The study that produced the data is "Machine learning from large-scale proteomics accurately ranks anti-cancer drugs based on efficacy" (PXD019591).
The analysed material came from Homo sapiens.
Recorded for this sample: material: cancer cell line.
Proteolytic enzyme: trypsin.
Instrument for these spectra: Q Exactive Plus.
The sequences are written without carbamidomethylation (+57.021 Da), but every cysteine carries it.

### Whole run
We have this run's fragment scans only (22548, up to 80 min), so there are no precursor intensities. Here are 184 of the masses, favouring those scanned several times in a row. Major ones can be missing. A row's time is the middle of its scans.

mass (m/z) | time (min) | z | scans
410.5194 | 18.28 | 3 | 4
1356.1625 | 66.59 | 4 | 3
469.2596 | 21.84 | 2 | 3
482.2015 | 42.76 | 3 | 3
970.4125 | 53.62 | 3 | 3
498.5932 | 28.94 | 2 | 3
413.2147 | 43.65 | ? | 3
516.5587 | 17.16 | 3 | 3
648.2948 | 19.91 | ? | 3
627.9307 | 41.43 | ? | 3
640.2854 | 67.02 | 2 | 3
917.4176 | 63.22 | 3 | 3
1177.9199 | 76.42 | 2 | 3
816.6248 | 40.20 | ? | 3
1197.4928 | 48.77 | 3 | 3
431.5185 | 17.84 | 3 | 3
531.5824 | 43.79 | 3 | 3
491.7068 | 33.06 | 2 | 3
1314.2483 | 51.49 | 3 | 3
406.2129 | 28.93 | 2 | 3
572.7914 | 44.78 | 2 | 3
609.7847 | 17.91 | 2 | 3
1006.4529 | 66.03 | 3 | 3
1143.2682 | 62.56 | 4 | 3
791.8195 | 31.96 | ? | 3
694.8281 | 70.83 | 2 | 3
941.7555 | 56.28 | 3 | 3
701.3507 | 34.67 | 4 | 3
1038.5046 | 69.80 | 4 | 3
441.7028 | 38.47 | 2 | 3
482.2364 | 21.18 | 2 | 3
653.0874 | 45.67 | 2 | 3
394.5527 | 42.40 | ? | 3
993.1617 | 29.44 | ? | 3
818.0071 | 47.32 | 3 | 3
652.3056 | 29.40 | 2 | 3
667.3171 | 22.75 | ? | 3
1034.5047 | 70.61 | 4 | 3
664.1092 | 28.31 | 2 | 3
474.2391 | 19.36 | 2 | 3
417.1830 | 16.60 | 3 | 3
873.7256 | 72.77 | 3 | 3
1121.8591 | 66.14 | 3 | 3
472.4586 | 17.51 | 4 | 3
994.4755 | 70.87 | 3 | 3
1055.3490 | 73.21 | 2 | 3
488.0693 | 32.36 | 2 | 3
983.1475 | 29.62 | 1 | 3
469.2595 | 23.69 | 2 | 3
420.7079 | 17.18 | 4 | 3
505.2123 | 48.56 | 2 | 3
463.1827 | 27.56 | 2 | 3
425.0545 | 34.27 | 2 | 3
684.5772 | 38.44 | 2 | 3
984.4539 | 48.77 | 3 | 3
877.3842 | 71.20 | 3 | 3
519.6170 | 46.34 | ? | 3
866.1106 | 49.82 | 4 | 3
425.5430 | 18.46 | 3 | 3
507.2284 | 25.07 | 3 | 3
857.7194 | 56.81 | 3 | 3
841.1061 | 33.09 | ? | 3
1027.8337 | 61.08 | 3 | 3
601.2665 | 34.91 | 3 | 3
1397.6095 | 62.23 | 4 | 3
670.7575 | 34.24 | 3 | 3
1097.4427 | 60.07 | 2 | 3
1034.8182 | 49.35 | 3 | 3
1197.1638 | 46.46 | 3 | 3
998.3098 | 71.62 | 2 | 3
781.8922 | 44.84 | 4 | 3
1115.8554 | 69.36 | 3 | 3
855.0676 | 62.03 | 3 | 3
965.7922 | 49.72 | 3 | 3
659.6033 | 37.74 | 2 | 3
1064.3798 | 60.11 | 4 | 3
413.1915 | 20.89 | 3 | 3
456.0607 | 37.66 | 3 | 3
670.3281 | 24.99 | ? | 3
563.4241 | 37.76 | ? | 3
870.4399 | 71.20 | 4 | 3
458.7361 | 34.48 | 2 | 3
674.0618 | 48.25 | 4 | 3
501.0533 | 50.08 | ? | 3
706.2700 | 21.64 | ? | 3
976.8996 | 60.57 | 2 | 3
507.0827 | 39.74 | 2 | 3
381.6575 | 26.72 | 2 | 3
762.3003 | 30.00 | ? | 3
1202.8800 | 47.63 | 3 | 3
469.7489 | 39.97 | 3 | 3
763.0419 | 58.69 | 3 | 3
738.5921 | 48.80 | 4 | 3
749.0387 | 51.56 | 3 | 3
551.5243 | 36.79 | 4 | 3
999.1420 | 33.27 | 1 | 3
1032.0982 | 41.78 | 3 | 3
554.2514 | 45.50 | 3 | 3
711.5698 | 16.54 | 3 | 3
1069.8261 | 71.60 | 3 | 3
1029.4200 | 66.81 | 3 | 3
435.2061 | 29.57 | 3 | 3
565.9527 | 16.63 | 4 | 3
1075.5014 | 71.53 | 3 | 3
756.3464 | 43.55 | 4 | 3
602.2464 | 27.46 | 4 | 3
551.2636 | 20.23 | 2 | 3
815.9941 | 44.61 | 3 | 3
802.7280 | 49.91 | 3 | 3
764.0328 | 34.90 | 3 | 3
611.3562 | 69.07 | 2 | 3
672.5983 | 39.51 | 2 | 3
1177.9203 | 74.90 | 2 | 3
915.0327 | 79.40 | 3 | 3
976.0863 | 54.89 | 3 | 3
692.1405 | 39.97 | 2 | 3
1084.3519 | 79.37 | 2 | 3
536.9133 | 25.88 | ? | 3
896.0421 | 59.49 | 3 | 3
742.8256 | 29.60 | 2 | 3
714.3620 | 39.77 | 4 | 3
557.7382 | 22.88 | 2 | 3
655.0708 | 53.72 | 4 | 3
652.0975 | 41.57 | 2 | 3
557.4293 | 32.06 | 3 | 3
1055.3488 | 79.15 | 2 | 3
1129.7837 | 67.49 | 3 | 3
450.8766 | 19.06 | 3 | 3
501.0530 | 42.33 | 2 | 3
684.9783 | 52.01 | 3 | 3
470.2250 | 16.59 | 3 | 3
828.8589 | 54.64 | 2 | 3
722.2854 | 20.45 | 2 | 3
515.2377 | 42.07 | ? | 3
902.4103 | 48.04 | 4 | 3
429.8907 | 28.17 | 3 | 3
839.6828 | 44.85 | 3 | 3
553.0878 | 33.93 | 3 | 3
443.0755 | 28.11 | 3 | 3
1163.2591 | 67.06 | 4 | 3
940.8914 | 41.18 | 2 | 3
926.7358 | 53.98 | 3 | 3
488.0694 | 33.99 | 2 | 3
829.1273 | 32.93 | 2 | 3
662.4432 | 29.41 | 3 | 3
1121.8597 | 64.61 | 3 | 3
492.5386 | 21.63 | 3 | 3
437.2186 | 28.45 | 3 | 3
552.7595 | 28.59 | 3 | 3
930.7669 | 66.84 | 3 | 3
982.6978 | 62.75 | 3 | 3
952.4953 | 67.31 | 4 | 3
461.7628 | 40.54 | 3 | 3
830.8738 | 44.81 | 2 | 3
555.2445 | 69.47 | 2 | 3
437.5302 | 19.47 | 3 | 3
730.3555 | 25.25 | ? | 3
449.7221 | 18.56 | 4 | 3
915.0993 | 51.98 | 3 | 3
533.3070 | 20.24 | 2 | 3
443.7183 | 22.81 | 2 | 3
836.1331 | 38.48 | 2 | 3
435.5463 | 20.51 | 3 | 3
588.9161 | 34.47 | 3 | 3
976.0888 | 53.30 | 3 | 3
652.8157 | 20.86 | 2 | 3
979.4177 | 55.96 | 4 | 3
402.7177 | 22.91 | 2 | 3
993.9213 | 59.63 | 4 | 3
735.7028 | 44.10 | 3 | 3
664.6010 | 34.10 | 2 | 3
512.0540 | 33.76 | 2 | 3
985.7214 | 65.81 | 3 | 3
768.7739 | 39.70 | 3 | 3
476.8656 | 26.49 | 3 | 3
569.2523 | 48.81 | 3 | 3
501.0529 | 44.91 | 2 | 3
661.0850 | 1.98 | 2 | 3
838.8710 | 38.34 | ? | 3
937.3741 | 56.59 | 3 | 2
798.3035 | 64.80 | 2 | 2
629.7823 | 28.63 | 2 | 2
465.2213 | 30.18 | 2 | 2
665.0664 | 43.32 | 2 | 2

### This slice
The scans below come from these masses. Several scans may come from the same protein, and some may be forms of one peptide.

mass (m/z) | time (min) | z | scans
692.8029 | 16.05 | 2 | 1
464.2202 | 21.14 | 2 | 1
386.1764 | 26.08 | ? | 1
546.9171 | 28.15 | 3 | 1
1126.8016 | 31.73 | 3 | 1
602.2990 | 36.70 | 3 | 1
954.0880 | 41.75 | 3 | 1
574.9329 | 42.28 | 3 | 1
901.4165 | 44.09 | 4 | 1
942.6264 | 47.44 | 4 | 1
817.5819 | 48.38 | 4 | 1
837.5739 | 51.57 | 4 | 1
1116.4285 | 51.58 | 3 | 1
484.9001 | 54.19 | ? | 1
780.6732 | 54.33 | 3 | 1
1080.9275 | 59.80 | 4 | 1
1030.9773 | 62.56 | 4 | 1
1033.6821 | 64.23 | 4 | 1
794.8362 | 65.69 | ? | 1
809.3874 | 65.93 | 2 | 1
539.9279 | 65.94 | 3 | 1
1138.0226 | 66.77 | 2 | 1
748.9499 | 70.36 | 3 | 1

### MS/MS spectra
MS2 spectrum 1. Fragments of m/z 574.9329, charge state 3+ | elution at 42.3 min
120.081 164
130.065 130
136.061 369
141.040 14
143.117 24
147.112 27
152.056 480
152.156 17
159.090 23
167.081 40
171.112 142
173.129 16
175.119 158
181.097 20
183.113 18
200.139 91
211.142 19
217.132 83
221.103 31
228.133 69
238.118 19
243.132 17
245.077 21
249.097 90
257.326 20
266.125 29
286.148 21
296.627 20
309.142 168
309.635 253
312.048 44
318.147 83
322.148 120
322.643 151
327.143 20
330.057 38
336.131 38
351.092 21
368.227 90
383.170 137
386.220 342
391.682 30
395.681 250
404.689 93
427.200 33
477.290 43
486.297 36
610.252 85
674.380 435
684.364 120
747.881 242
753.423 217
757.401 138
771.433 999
Possible sequences:
1. QHSSTS[Phospho]PFPTSTPLR 65%
2. QHSS[Phospho]TSPFPTSTPLR 10%
3. QHSST[Phospho]SPFPTSTPLR 10%
Too few site-determining ions to place the modification firmly.
From: Chromatin assembly factor 1 subunit A (CHAF1A, Q13111)
Peak labels for the first candidate:
imm. F 120.081
y1 175.119
internal-PL 211.142
b2-17 249.097
b2 266.125
b3-17 336.131
y3-17 368.227
y7(2+) 386.220
y4 486.297
b6-98 610.252
y6 674.380
y7-18 753.423
y7 771.433

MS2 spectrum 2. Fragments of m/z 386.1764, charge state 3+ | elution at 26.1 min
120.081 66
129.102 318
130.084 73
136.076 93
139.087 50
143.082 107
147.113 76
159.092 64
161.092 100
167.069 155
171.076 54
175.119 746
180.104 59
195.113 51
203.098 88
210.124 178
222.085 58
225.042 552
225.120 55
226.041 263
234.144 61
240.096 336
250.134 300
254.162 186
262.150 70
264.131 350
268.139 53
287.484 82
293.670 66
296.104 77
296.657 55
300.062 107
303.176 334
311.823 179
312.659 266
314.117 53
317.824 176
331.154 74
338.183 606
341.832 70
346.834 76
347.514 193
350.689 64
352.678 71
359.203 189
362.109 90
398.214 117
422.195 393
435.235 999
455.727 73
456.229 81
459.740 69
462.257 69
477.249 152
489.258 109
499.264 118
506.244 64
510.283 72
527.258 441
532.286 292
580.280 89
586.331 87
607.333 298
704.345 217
Possible sequences:
1. S[Phospho]ATREPPYR 95%
From: Matrin-3 (MATR3, P43243)
Peak labels:
imm. Y 136.076
y1 175.119
b5-98(2+) 264.131
b6-98(2+) 312.659
y2 338.183
b4-98 398.214
y3 435.235
y7(2+) 459.740
b5-98 527.258
y4 532.286

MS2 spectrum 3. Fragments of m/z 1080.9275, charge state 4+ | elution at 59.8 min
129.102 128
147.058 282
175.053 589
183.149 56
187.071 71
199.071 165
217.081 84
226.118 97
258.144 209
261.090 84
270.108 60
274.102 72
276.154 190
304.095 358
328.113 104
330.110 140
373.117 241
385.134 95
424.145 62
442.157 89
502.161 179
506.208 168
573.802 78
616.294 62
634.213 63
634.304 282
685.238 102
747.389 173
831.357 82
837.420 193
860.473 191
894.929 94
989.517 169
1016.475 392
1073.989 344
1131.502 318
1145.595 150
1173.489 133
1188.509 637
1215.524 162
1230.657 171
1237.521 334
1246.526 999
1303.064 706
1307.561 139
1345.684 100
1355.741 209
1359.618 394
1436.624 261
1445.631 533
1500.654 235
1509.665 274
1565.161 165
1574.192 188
Possible sequences: not identified

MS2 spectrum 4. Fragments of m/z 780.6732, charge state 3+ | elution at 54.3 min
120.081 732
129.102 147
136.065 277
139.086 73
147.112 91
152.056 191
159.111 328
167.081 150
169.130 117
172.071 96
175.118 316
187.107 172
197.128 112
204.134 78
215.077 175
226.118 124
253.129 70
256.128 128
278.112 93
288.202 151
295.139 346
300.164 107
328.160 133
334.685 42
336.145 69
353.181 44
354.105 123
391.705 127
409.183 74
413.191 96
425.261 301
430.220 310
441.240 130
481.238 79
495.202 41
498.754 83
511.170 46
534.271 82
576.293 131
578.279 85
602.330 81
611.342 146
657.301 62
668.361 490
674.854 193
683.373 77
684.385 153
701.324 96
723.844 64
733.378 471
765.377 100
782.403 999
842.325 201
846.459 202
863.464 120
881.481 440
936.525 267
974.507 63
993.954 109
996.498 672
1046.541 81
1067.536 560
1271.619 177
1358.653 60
Possible sequences:
1. SVS[Phospho]PQNSDSSGFADVNGWHLR 98%
From: DnaJ homolog subfamily C member 12 (DNAJC12, Q9UKB3)
Peak labels:
imm. F 120.081
a2 159.111
internal-NG 172.071
y1 175.118
b2 187.107
internal-PQ 226.118
b3-98 256.128
y2 288.202
y5(2+) 334.685
b4-98 353.181
b3 354.105
y6(2+) 391.705
y3 425.261
y7(2+) 441.240
b5-98 481.238
y8(2+) 498.754
y9(2+) 534.271
y4 611.342
y5 668.361
y6-17 765.377
y6 782.403
y18(2+) 993.954
y8 996.498
y9 1067.536
y11 1271.619
y12 1358.653

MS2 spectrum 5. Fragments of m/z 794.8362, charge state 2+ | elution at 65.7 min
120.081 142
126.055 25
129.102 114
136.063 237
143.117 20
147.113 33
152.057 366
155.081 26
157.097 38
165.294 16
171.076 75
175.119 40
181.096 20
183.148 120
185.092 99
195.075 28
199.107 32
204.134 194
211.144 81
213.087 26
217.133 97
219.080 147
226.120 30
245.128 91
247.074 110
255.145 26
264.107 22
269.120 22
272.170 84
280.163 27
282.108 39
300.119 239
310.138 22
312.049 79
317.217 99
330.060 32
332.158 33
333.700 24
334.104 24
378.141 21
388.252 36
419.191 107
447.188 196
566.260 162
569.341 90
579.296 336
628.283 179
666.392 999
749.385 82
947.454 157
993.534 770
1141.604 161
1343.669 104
Possible sequences:
1. DMSPLS[Phospho]ETEMALGK 98%
From: Microtubule-associated protein 4 (MAP4, P27816)
Peak labels:
y1-18 129.102
y1 147.113
y2 204.134
a2 219.080
b2 247.074
y3 317.217
b3 334.104
internal-PLS[Phospho] 378.141
y4 388.252
y11-98(2+) 579.296
y11(2+) 628.283
y7 749.385
y9-98 947.454

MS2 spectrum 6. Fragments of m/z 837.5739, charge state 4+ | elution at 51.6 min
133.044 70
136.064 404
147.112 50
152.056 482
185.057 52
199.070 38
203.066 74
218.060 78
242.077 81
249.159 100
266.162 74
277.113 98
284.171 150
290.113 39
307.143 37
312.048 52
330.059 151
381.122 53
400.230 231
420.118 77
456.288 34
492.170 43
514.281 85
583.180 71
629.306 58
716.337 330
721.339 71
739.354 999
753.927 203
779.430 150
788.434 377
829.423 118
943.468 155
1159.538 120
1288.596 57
Possible sequences:
1. DSGCYIS[Phospho]SGNS[Phospho]DNGKEDLESENLSDMVHK 30%
2. DSGCYIS[Phospho]S[Phospho]GNSDNGKEDLESENLSDMVHK 30%
3. DSGCYISS[Phospho]GNS[Phospho]DNGKEDLESENLSDMVHK 25%
Too few site-determining ions to place the modification firmly.
From: SAM domain-containing protein SAMSN-1 (SAMSN1, Q9NSI8)
Peak labels for the first candidate:
imm. C(cam) 133.044
y1 147.112
b2-18 185.057
b2 203.066
b3-18 242.077
y2-18 266.162
y2 284.171
internal-GCY 381.122
b4 420.118
y4 514.281
b5 583.180
y5 629.306
y6 716.337
y7 829.423
y8 943.468
y10 1159.538

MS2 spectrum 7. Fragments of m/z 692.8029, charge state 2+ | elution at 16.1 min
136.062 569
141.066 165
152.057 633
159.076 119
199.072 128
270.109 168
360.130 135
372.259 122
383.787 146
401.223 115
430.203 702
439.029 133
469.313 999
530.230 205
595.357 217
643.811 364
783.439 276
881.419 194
Possible sequences:
1. ASEDTTSGS[Phospho]PPKK 85%
From: Apoptosis inhibitor 5 (API5, Q9BZZ5)
Peak labels:
b2-18 141.066
b2 159.076
b3-18 270.109
y3 372.259
y4 469.313
y6-98 595.357
precursor-98(2+) 643.811
y8-98 783.439
y8 881.419

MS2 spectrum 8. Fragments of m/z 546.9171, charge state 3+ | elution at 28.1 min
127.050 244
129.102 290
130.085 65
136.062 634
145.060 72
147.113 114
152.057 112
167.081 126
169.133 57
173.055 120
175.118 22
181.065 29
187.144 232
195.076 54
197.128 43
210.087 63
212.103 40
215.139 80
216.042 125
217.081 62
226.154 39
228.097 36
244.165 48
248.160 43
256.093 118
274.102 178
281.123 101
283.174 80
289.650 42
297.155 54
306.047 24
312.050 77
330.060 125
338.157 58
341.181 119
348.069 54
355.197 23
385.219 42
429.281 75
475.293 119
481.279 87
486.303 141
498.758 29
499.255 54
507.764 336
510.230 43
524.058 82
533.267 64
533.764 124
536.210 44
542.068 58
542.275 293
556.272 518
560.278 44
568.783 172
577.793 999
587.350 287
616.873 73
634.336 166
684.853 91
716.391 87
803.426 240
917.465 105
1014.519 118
Possible sequences:
1. GDTLAS[Phospho]PNSETGPGKK 99%
From: Rho GTPase-activating protein 25 (ARHGAP25, P42331)
Peak labels:
y1-18 129.102
y1-17 130.085
a2 145.060
y1 147.113
b2 173.055
internal-TL-28 187.144
internal-TL-18 197.128
internal-PN 212.103
internal-TL 215.139
internal-DT 217.081
b3-18 256.093
b3 274.102
internal-PGK 283.174
y4 429.281
y5 486.303
y10-18(2+) 498.758
y10-17(2+) 499.255
y10(2+) 507.764
y11-98(2+) 542.275
y12-98(2+) 577.793
y6 587.350
y13-98(2+) 634.336
y14-98(2+) 684.853
y7 716.391
y8 803.426
y9 917.465
y10 1014.519

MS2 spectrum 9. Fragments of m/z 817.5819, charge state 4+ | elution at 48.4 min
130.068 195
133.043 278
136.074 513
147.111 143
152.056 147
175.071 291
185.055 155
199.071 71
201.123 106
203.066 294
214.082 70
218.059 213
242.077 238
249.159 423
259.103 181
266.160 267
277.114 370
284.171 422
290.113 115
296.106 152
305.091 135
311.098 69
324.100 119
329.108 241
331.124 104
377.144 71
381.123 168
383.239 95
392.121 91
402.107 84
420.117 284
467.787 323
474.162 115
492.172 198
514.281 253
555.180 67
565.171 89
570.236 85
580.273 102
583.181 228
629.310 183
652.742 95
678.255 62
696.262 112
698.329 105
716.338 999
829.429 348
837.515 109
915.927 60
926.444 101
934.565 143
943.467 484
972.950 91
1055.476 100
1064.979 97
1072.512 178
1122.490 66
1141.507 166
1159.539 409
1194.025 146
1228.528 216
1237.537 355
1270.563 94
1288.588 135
Possible sequences:
1. DSGCYISSGNS[Phospho]DNGKEDLESENLSDMVHK 80%
2. DSGCYISS[Phospho]GNSDNGKEDLESENLSDMVHK 15%
Too few site-determining ions to place the modification firmly.
From: SAM domain-containing protein SAMSN-1 (SAMSN1, Q9NSI8)
Peak labels for the first candidate:
imm. C(cam) 133.043
imm. Y 136.074
y1 147.111
a2 175.071
b2-18 185.055
internal-IS 201.123
b2 203.066
internal-GC 218.059
b3-18 242.077
internal-SGN 259.103
y2-18 266.160
y2 284.171
internal-CY-28 296.106
internal-SGC 305.091
internal-CY 324.100
internal-SEN 331.124
internal-GCY 381.123
y3 383.239
a4 392.121
b4-18 402.107
b4 420.117
y4 514.281
b5-18 565.171
y10(2+) 580.273
b5 583.181
y5 629.310
b6-18 678.255
b6 696.262
y6-18 698.329
y6 716.338
y7 829.429
y16(2+) 915.927
y8-17 926.444
y8 943.467
y17(2+) 972.950
y9-17 1055.476
y19-98(2+) 1064.979
y9 1072.512
y10 1159.539
y22-98(2+) 1194.025
y23-98(2+) 1237.537
y11-18 1270.563
y11 1288.588

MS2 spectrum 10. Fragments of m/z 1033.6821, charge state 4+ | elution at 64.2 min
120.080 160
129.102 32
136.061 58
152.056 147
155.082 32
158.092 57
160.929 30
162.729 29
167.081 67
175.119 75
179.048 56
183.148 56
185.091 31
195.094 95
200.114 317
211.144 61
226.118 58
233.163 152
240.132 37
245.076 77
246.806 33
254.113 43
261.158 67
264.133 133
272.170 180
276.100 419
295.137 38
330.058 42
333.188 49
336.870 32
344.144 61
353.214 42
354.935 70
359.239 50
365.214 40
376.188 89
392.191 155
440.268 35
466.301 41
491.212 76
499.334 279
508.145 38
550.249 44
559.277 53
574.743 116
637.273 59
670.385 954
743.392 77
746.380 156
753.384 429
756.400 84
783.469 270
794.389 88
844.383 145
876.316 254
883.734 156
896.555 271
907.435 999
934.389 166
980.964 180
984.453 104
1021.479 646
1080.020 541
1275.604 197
Possible sequences:
1. IFDEVM[Oxidation]GCFSDS[Phospho]PPQS[Phospho]PTFPEAGHTSLYDEDKVPR 70%
2. IFDEVM[Oxidation]GCFS[Phospho]DSPPQS[Phospho]PTFPEAGHTSLYDEDKVPR 15%
Too few site-determining ions to place the modification firmly.
From: Acetyl-CoA carboxylase 1 (ACACA, Q13085)
Peak labels for the first candidate:
imm. F 120.080
y1-17 158.092
y1 175.119
a2 233.163
b2 261.158
y2 272.170
internal-DEV 344.144
b3 376.188
internal-FDEV 491.212
y4 499.334
y9-17(2+) 559.277
y6 743.392
y14(2+) 794.389
y16(2+) 907.435
y17(2+) 980.964
y8 1021.479
y19(2+) 1080.020
y23-98(2+) 1275.604

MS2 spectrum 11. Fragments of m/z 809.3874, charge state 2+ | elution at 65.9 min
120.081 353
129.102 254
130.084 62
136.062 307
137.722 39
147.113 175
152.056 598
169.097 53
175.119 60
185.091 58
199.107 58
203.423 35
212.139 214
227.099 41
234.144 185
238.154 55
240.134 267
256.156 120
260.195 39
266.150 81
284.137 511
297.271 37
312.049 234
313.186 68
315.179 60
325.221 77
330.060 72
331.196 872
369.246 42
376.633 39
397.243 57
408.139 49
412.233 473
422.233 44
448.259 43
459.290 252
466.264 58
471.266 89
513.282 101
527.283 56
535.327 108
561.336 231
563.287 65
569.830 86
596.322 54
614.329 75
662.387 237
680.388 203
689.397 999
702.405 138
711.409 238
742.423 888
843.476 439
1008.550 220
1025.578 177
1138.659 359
Possible sequences:
1. T[Phospho]SIIS[Phospho]LTPWKPSK 55%
2. TS[Phospho]IIS[Phospho]LTPWKPSK 45%
Too few site-determining ions to place the modification firmly.
From: Protein EVI2B (EVI2B, P34910)
Peak labels for the first candidate:
y1-18 129.102
y1-17 130.084
y1 147.113
y2 234.144
y3-18 313.186
y3 331.196
b4-98 397.243
internal-PWK 412.233
y7(2+) 422.233
y4 459.290
internal-TPWK 513.282
y10-98(2+) 569.830
y6 742.423
y7 843.476
y9-98 1025.578
y10-98 1138.659

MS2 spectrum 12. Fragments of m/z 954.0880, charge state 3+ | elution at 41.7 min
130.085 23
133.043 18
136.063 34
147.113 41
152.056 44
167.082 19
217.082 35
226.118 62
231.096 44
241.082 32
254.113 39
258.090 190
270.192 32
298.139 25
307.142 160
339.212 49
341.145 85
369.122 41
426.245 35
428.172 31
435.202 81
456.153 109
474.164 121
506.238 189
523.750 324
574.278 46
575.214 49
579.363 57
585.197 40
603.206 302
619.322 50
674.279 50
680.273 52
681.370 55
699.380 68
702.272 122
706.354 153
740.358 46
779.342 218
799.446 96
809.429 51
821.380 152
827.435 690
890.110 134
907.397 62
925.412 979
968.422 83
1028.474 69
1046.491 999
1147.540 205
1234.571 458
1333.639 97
Possible sequences:
1. RIS[Phospho]SSSVQPCSEEVSTPQDSLAQCK 55%
2. RISS[Phospho]SSVQPCSEEVSTPQDSLAQCK 25%
3. RISSS[Phospho]SVQPCSEEVSTPQDSLAQCK 15%
Too few site-determining ions to place the modification firmly.
From: Probable helicase with zinc finger domain (HELZ, P42694)
Peak labels for the first candidate:
y1-17 130.085
imm. C(cam) 133.043
y1 147.113
internal-SE 217.082
internal-QP 226.118
internal-PC 258.090
b2 270.192
y2 307.142
b3-98 339.212
internal-PQD 341.145
b4-98 426.245
y3 435.202
internal-PCSE 474.164
y4 506.238
y9(2+) 523.750
y10(2+) 574.278
internal-PCSEE 603.206
y5 619.322
b6-18 680.273
b7-98 699.380
internal-PCSEEV 702.272
y6 706.354
b7-18 779.342
y7 821.380
b8-98 827.435
b8-18 907.397
b8 925.412
y17(2+) 968.422
y9-18 1028.474
y9 1046.491
y10 1147.540
y11 1234.571
y12 1333.639

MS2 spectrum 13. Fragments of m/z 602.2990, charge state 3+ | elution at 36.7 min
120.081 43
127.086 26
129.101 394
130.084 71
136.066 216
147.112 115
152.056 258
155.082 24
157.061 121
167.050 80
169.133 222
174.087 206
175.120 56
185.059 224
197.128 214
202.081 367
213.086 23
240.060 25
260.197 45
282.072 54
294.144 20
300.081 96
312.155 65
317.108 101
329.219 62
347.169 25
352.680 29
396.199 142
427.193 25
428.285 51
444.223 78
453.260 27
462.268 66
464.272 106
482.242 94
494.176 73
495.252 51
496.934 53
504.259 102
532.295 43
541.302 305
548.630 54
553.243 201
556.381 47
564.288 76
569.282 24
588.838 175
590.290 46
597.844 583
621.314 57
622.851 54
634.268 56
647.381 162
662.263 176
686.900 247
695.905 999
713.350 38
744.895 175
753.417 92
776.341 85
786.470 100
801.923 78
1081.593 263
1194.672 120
Possible sequences:
1. NSDPVIGTHTEKVS[Phospho]LK 99%
From: SAM domain-containing protein SAMSN-1 (SAMSN1, Q9NSI8)
Peak labels:
y1-18 129.101
y1 147.112
internal-PV-28 169.133
a2 174.087
internal-PV 197.128
b2 202.081
internal-DP 213.086
y2 260.197
b3-17 300.081
internal-DPV 312.155
b3 317.108
y3-98 329.219
y3 427.193
y4-98 428.285
y8-98(2+) 462.268
y13(3+) 496.934
y10-98(2+) 541.302
y5-98 556.381
y15(3+) 564.288
y10(2+) 590.290
y11-98(2+) 597.844
y12-98(2+) 647.381
y13-98(2+) 695.905
y13(2+) 744.895
y14-98(2+) 753.417
y7-98 786.470
y10-98 1081.593
y11-98 1194.672

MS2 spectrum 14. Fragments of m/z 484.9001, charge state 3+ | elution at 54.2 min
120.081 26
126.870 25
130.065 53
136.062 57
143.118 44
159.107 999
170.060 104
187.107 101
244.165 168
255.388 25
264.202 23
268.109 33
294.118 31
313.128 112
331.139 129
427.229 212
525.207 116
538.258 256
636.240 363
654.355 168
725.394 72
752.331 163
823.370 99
Possible sequences:
1. SVWGSLAVQNS[Phospho]PK 90%
From: Negative elongation factor E (NELFE, P18615)
Peak labels:
b2 187.107
y2 244.165
internal-WGS-18 313.128
internal-WGS 331.139
y4-98 427.229
y4 525.207
y5-17 636.240
y6-98 654.355
y7-98 725.394
y6 752.331
y7 823.370

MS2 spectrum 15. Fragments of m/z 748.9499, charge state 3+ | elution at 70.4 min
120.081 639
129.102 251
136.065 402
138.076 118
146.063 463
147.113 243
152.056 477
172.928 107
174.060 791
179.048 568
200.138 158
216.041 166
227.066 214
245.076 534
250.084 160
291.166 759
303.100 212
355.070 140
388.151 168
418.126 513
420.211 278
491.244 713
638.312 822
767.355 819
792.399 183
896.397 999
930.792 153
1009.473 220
Possible sequences:
1. [Acetyl]-MEDMNEYS[Phospho]NIEEFAEGSK 80%
2. [Acetyl]-MEDMNEY[Phospho]SNIEEFAEGSK 20%
Too few site-determining ions to place the modification firmly.
From: Heterogeneous nuclear ribonucleoprotein D-like (HNRNPDL, O14979)
Peak labels for the first candidate:
imm. F 120.081
y1-18 129.102
a1 146.063
y1 147.113
b1 174.060
internal-ED-18 227.066
internal-ED 245.076
y3 291.166
b2 303.100
b3 418.126
y4 420.211
y5 491.244
y6 638.312
y7 767.355
y8 896.397
y9 1009.473

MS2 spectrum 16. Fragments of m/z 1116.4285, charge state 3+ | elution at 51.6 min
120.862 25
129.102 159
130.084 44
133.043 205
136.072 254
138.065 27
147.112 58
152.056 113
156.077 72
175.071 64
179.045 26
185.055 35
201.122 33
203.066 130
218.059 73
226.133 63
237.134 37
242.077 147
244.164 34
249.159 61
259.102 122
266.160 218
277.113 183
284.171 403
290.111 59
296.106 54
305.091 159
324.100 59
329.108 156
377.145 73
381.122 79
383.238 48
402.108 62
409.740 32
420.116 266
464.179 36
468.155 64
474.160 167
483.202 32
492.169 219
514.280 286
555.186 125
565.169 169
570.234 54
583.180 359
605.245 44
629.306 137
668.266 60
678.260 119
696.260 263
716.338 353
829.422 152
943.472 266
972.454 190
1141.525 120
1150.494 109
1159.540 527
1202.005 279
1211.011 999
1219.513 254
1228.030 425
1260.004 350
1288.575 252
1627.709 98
Possible sequences:
1. DSGCYIS[Phospho]SGNS[Phospho]DNGKEDLESENLSDMVHK 40%
2. DSGCYISS[Phospho]GNS[Phospho]DNGKEDLESENLSDMVHK 40%
3. DSGCYIS[Phospho]S[Phospho]GNSDNGKEDLESENLSDMVHK 15%
Too few site-determining ions to place the modification firmly.
From: SAM domain-containing protein SAMSN-1 (SAMSN1, Q9NSI8)
Peak labels for the first candidate:
y1-18 129.102
y1-17 130.084
imm. C(cam) 133.043
y1 147.112
a2 175.071
b2-18 185.055
internal-LS 201.122
b2 203.066
internal-GC 218.059
internal-VH 237.134
b3-18 242.077
internal-SGN 259.102
y2-18 266.160
y2 284.171
internal-CY-28 296.106
internal-SGC 305.091
internal-CY 324.100
internal-GCY 381.122
y3 383.238
b4-18 402.108
b4 420.116
internal-SGCY 468.155
internal-DMVH 483.202
y4 514.280
a5 555.186
b5-18 565.169
b5 583.180
y5 629.306
a6 668.266
b6 696.260
y6 716.338
y7 829.422
y8 943.472
y10-18 1141.525
y10 1159.540
y11 1288.575
y14-18 1627.709

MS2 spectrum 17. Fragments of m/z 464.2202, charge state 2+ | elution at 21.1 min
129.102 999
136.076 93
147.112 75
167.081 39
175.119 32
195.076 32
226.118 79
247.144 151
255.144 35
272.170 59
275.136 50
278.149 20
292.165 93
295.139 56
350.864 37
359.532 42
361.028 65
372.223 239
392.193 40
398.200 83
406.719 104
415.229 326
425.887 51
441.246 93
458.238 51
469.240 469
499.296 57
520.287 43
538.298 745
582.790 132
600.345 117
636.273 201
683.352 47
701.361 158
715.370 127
Possible sequences:
1. KYPS[Phospho]PQK 99%
From: RNA-binding protein 27 (RBM27, Q9P2N5)
Peak labels:
y1-18 129.102
imm. Y 136.076
y1 147.112
internal-PQ 226.118
b2-17 275.136
b5-98(2+) 278.149
b2 292.165
y3 372.223
precursor-98(2+) 415.229
y4-98 441.246
b4-98 458.238
y5-98 538.298
y5 636.273
b6-98 683.352
y6-98 701.361

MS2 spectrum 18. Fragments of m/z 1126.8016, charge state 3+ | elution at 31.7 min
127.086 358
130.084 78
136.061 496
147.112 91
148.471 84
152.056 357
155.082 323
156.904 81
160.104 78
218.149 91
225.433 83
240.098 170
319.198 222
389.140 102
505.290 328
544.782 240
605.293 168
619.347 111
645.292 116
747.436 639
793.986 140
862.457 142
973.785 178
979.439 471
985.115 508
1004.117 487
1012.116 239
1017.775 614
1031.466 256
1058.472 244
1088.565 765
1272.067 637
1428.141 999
Possible sequences:
1. ATGPPSQNSNIGTGRGS[Phospho]EGDCS[Phospho]PEDKNSVTAK 20%
2. ATGPPS[Phospho]QNSNIGTGRGSEGDCS[Phospho]PEDKNSVTAK 15%
3. ATGPPSQNS[Phospho]NIGTGRGSEGDCS[Phospho]PEDKNSVTAK 15%
4. AT[Phospho]GPPSQNSNIGTGRGSEGDCS[Phospho]PEDKNSVTAK 15%
Too few site-determining ions to place the modification firmly.
From: G patch domain-containing protein 8 (GPATCH8, Q9UKJ3), if the peptide is right
Peak labels for the first candidate:
y1-17 130.084
y1 147.112
b2-18 155.082
y3(2+) 160.104
y2 218.149
y3 319.198
y5 505.290
y10(2+) 544.782
y6 619.347
y7 747.436
y8 862.457
y10 1088.565

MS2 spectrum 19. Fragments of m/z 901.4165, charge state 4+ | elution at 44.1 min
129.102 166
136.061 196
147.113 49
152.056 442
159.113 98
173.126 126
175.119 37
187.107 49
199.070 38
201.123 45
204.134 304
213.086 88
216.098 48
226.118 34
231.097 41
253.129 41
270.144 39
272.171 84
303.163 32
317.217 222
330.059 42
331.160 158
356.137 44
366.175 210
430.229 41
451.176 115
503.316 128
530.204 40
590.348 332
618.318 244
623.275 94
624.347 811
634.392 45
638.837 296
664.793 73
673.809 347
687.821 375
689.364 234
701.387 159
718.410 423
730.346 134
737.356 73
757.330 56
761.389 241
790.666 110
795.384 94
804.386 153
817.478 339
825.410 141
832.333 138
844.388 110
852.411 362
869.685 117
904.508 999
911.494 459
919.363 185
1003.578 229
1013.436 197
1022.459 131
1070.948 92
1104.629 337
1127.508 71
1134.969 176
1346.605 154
Possible sequences:
1. MSHSSSGSASLSQVS[Phospho]PGKETDQTETVSVQSSVLGK 85%
2. MSHSSSGSASLS[Phospho]QVSPGKETDQTETVSVQSSVLGK 5%
Too few site-determining ions to place the modification firmly.
From: Transcription factor SPT20 homolog (SUPT20H, Q8NEM7)
Peak labels for the first candidate:
y1-18 129.102
y1 147.113
y3(2+) 159.113
y2-17 187.107
internal-SL 201.123
y2 204.134
b4-18(2+) 213.086
internal-SQ 216.098
internal-ET 231.097
y3 317.217
b3 356.137
b10-18(2+) 451.176
y5 503.316
b5 530.204
y6 590.348
b14-18(2+) 664.793
b14(2+) 673.809
y7-17 701.387
y7 718.410
b23(3+) 790.666
y8 817.478
b9 832.333
y9 904.508
b10 919.363
y10 1003.578
b20(2+) 1013.436
b21(2+) 1070.948
y11 1104.629
b22(2+) 1134.969
b14 1346.605

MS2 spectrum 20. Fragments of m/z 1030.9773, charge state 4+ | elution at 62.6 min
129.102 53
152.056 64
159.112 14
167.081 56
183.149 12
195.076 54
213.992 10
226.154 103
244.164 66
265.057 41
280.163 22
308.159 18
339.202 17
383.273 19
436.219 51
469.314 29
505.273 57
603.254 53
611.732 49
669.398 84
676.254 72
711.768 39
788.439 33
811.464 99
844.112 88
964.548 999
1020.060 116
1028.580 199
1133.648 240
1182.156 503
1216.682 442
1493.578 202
Possible sequences:
1. RLLEDS[Phospho]DS[Phospho]EDEAAPS[Phospho]PLQPALRPNPTAILDEAPKPK 80%
From: Splicing factor YJU2 (YJU2, Q9BW85), if the peptide is right
Peak labels:
y1-18 129.102
y2-18 226.154
y2 244.164
internal-PS[Phospho] 265.057
internal-PLQ 339.202
b3 383.273
y4 469.314
internal-PS[Phospho]PLQ 603.254
b10-98(2+) 611.732
y6 669.398
b11-98(2+) 676.254
b12-98(2+) 711.768
y23(3+) 844.112
y18(2+) 964.548
y19-17(2+) 1020.060
y19(2+) 1028.580
y21(2+) 1133.648
y23-98(2+) 1216.682
b13-98 1493.578

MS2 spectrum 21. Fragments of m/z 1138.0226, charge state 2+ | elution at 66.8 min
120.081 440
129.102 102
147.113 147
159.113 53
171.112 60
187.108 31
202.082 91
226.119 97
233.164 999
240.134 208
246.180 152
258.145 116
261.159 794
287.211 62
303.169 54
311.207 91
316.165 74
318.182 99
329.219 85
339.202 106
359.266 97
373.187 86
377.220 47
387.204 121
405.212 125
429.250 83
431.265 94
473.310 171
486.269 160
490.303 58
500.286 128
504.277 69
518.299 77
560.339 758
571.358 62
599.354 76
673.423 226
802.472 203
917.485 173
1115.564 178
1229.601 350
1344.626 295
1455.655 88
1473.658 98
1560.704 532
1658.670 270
Possible sequences:
1. FIIGSVSEDNS[Phospho]EDEISNLVK 99%
From: Acetyl-CoA carboxylase 1 (ACACA, Q13085)
Peak labels:
imm. F 120.081
y1-18 129.102
y1 147.113
internal-SV-28 159.113
internal-IG 171.112
internal-SV 187.108
internal-SN 202.082
a2 233.164
internal-IGS-18 240.134
y2 246.180
internal-IGS 258.145
b2 261.159
y3 359.266
b4 431.265
y4 473.310
a5 490.303
b5-18 500.286
b5 518.299
y5 560.339
b6-18 599.354
y6 673.423
y7 802.472
y8 917.485
y10-98 1115.564
y11-98 1229.601
y12-98 1344.626
y13-98 1473.658
y14-98 1560.704
y14 1658.670

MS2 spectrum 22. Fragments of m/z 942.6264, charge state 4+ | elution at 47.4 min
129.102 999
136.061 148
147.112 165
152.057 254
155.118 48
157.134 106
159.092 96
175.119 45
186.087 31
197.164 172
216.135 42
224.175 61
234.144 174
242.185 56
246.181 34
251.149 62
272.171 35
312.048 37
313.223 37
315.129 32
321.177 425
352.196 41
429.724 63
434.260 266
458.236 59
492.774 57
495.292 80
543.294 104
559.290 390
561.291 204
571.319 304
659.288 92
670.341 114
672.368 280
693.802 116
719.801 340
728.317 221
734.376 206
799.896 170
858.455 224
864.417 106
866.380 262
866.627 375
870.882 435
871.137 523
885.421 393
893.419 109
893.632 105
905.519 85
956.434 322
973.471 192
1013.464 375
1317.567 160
Possible sequences:
1. KIALESEGRPEEQMES[Phospho]DNCS[Phospho]GGDDDWTHLSSK 99%
From: Sequestosome-1 (SQSTM1, Q13501)
Peak labels:
y1-18 129.102
y1 147.112
imm. W 159.092
y2-18 216.135
b2-18 224.175
y2 234.144
b2 242.185
internal-HL 251.149
b3 313.223
y3 321.177
internal-THL 352.196
y7(2+) 429.724
y4 434.260
b9(2+) 492.774
y5 571.319
y12(2+) 659.288
b12(2+) 670.341
y6 672.368
y13-98(2+) 693.802
b13(2+) 734.376
b14(2+) 799.896
y7 858.455
b15(2+) 864.417
y8-17 956.434
y8 973.471
b18-98(2+) 1013.464
y12 1317.567

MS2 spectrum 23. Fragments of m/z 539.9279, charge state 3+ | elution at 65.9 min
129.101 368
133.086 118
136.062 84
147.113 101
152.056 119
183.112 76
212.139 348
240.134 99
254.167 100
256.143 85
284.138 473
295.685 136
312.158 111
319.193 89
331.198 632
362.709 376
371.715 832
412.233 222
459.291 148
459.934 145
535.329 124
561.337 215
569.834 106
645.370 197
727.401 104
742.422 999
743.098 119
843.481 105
Possible sequences:
1. TS[Phospho]IIS[Phospho]LTPWKPSK 50%
2. T[Phospho]SIIS[Phospho]LTPWKPSK 30%
3. TS[Phospho]IISLT[Phospho]PWKPSK 5%
4. T[Phospho]S[Phospho]IISLTPWKPSK 5%
Too few site-determining ions to place the modification firmly.
From: Protein EVI2B (EVI2B, P34910)
Peak labels for the first candidate:
y1-18 129.101
y1 147.113
internal-PW-28 256.143
internal-PW 284.138
y3 331.198
y6-18(2+) 362.709
y6(2+) 371.715
internal-PWK 412.233
y4 459.291
y10-98(2+) 569.834
y5 645.370
y6 742.422

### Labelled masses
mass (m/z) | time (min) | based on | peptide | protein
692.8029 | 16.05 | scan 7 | ASEDTTSGS[Phospho]PPKK | API5
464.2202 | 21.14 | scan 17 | KYPS[Phospho]PQK | RBM27
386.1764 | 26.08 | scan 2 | S[Phospho]ATREPPYR | MATR3
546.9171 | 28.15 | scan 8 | GDTLAS[Phospho]PNSETGPGKK | ARHGAP25
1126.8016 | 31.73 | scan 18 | ATGPPSQNSNIGTGRGS[Phospho]EGDCS[Phospho]PEDKNSVTAK (only a guess) | GPATCH8, if the peptide is right
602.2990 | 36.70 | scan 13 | NSDPVIGTHTEKVS[Phospho]LK | SAMSN1
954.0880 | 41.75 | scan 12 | RIS[Phospho]SSSVQPCSEEVSTPQDSLAQCK (site uncertain) | HELZ
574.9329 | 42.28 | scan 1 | QHSSTS[Phospho]PFPTSTPLR (site uncertain) | CHAF1A
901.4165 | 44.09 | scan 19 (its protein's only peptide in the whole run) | MSHSSSGSASLSQVS[Phospho]PGKETDQTETVSVQSSVLGK (site uncertain) | SUPT20H (rests on one peptide)
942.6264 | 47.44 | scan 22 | KIALESEGRPEEQMES[Phospho]DNCS[Phospho]GGDDDWTHLSSK | SQSTM1
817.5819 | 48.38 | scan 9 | DSGCYISSGNS[Phospho]DNGKEDLESENLSDMVHK (site uncertain) | SAMSN1
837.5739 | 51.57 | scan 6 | DSGCYIS[Phospho]SGNS[Phospho]DNGKEDLESENLSDMVHK (site uncertain) | SAMSN1
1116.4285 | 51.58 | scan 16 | DSGCYIS[Phospho]SGNS[Phospho]DNGKEDLESENLSDMVHK (site uncertain) | SAMSN1
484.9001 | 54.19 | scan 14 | SVWGSLAVQNS[Phospho]PK | NELFE
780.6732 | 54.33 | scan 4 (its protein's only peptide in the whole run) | SVS[Phospho]PQNSDSSGFADVNGWHLR | DNAJC12 (rests on one peptide)
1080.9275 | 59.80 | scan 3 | unknown | -
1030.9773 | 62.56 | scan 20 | RLLEDS[Phospho]DS[Phospho]EDEAAPS[Phospho]PLQPALRPNPTAILDEAPKPK (uncertain) | YJU2, if the peptide is right
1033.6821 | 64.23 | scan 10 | IFDEVM[Oxidation]GCFSDS[Phospho]PPQS[Phospho]PTFPEAGHTSLYDEDKVPR (site uncertain) | ACACA
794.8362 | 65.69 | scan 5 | DMSPLS[Phospho]ETEMALGK | MAP4
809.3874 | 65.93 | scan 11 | T[Phospho]SIIS[Phospho]LTPWKPSK (site uncertain) | EVI2B
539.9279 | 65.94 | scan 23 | TS[Phospho]IIS[Phospho]LTPWKPSK (site uncertain) | EVI2B
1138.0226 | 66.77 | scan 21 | FIIGSVSEDNS[Phospho]EDEISNLVK | ACACA
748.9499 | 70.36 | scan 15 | [Acetyl]-MEDMNEYS[Phospho]NIEEFAEGSK (site uncertain) | HNRNPDL

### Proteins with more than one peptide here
- Scans 6, 9, 13 and 16: 2 peptides of SAM domain-containing protein SAMSN-1 (SAMSN1, Q9NSI8). These scans cover residues 106-121 and 337-365 of its 373 residues.
- Scans 10 and 21: 2 peptides of Acetyl-CoA carboxylase 1 (ACACA, Q13085). These scans cover residues 19-38 and 1248-1282 of its 2346 residues.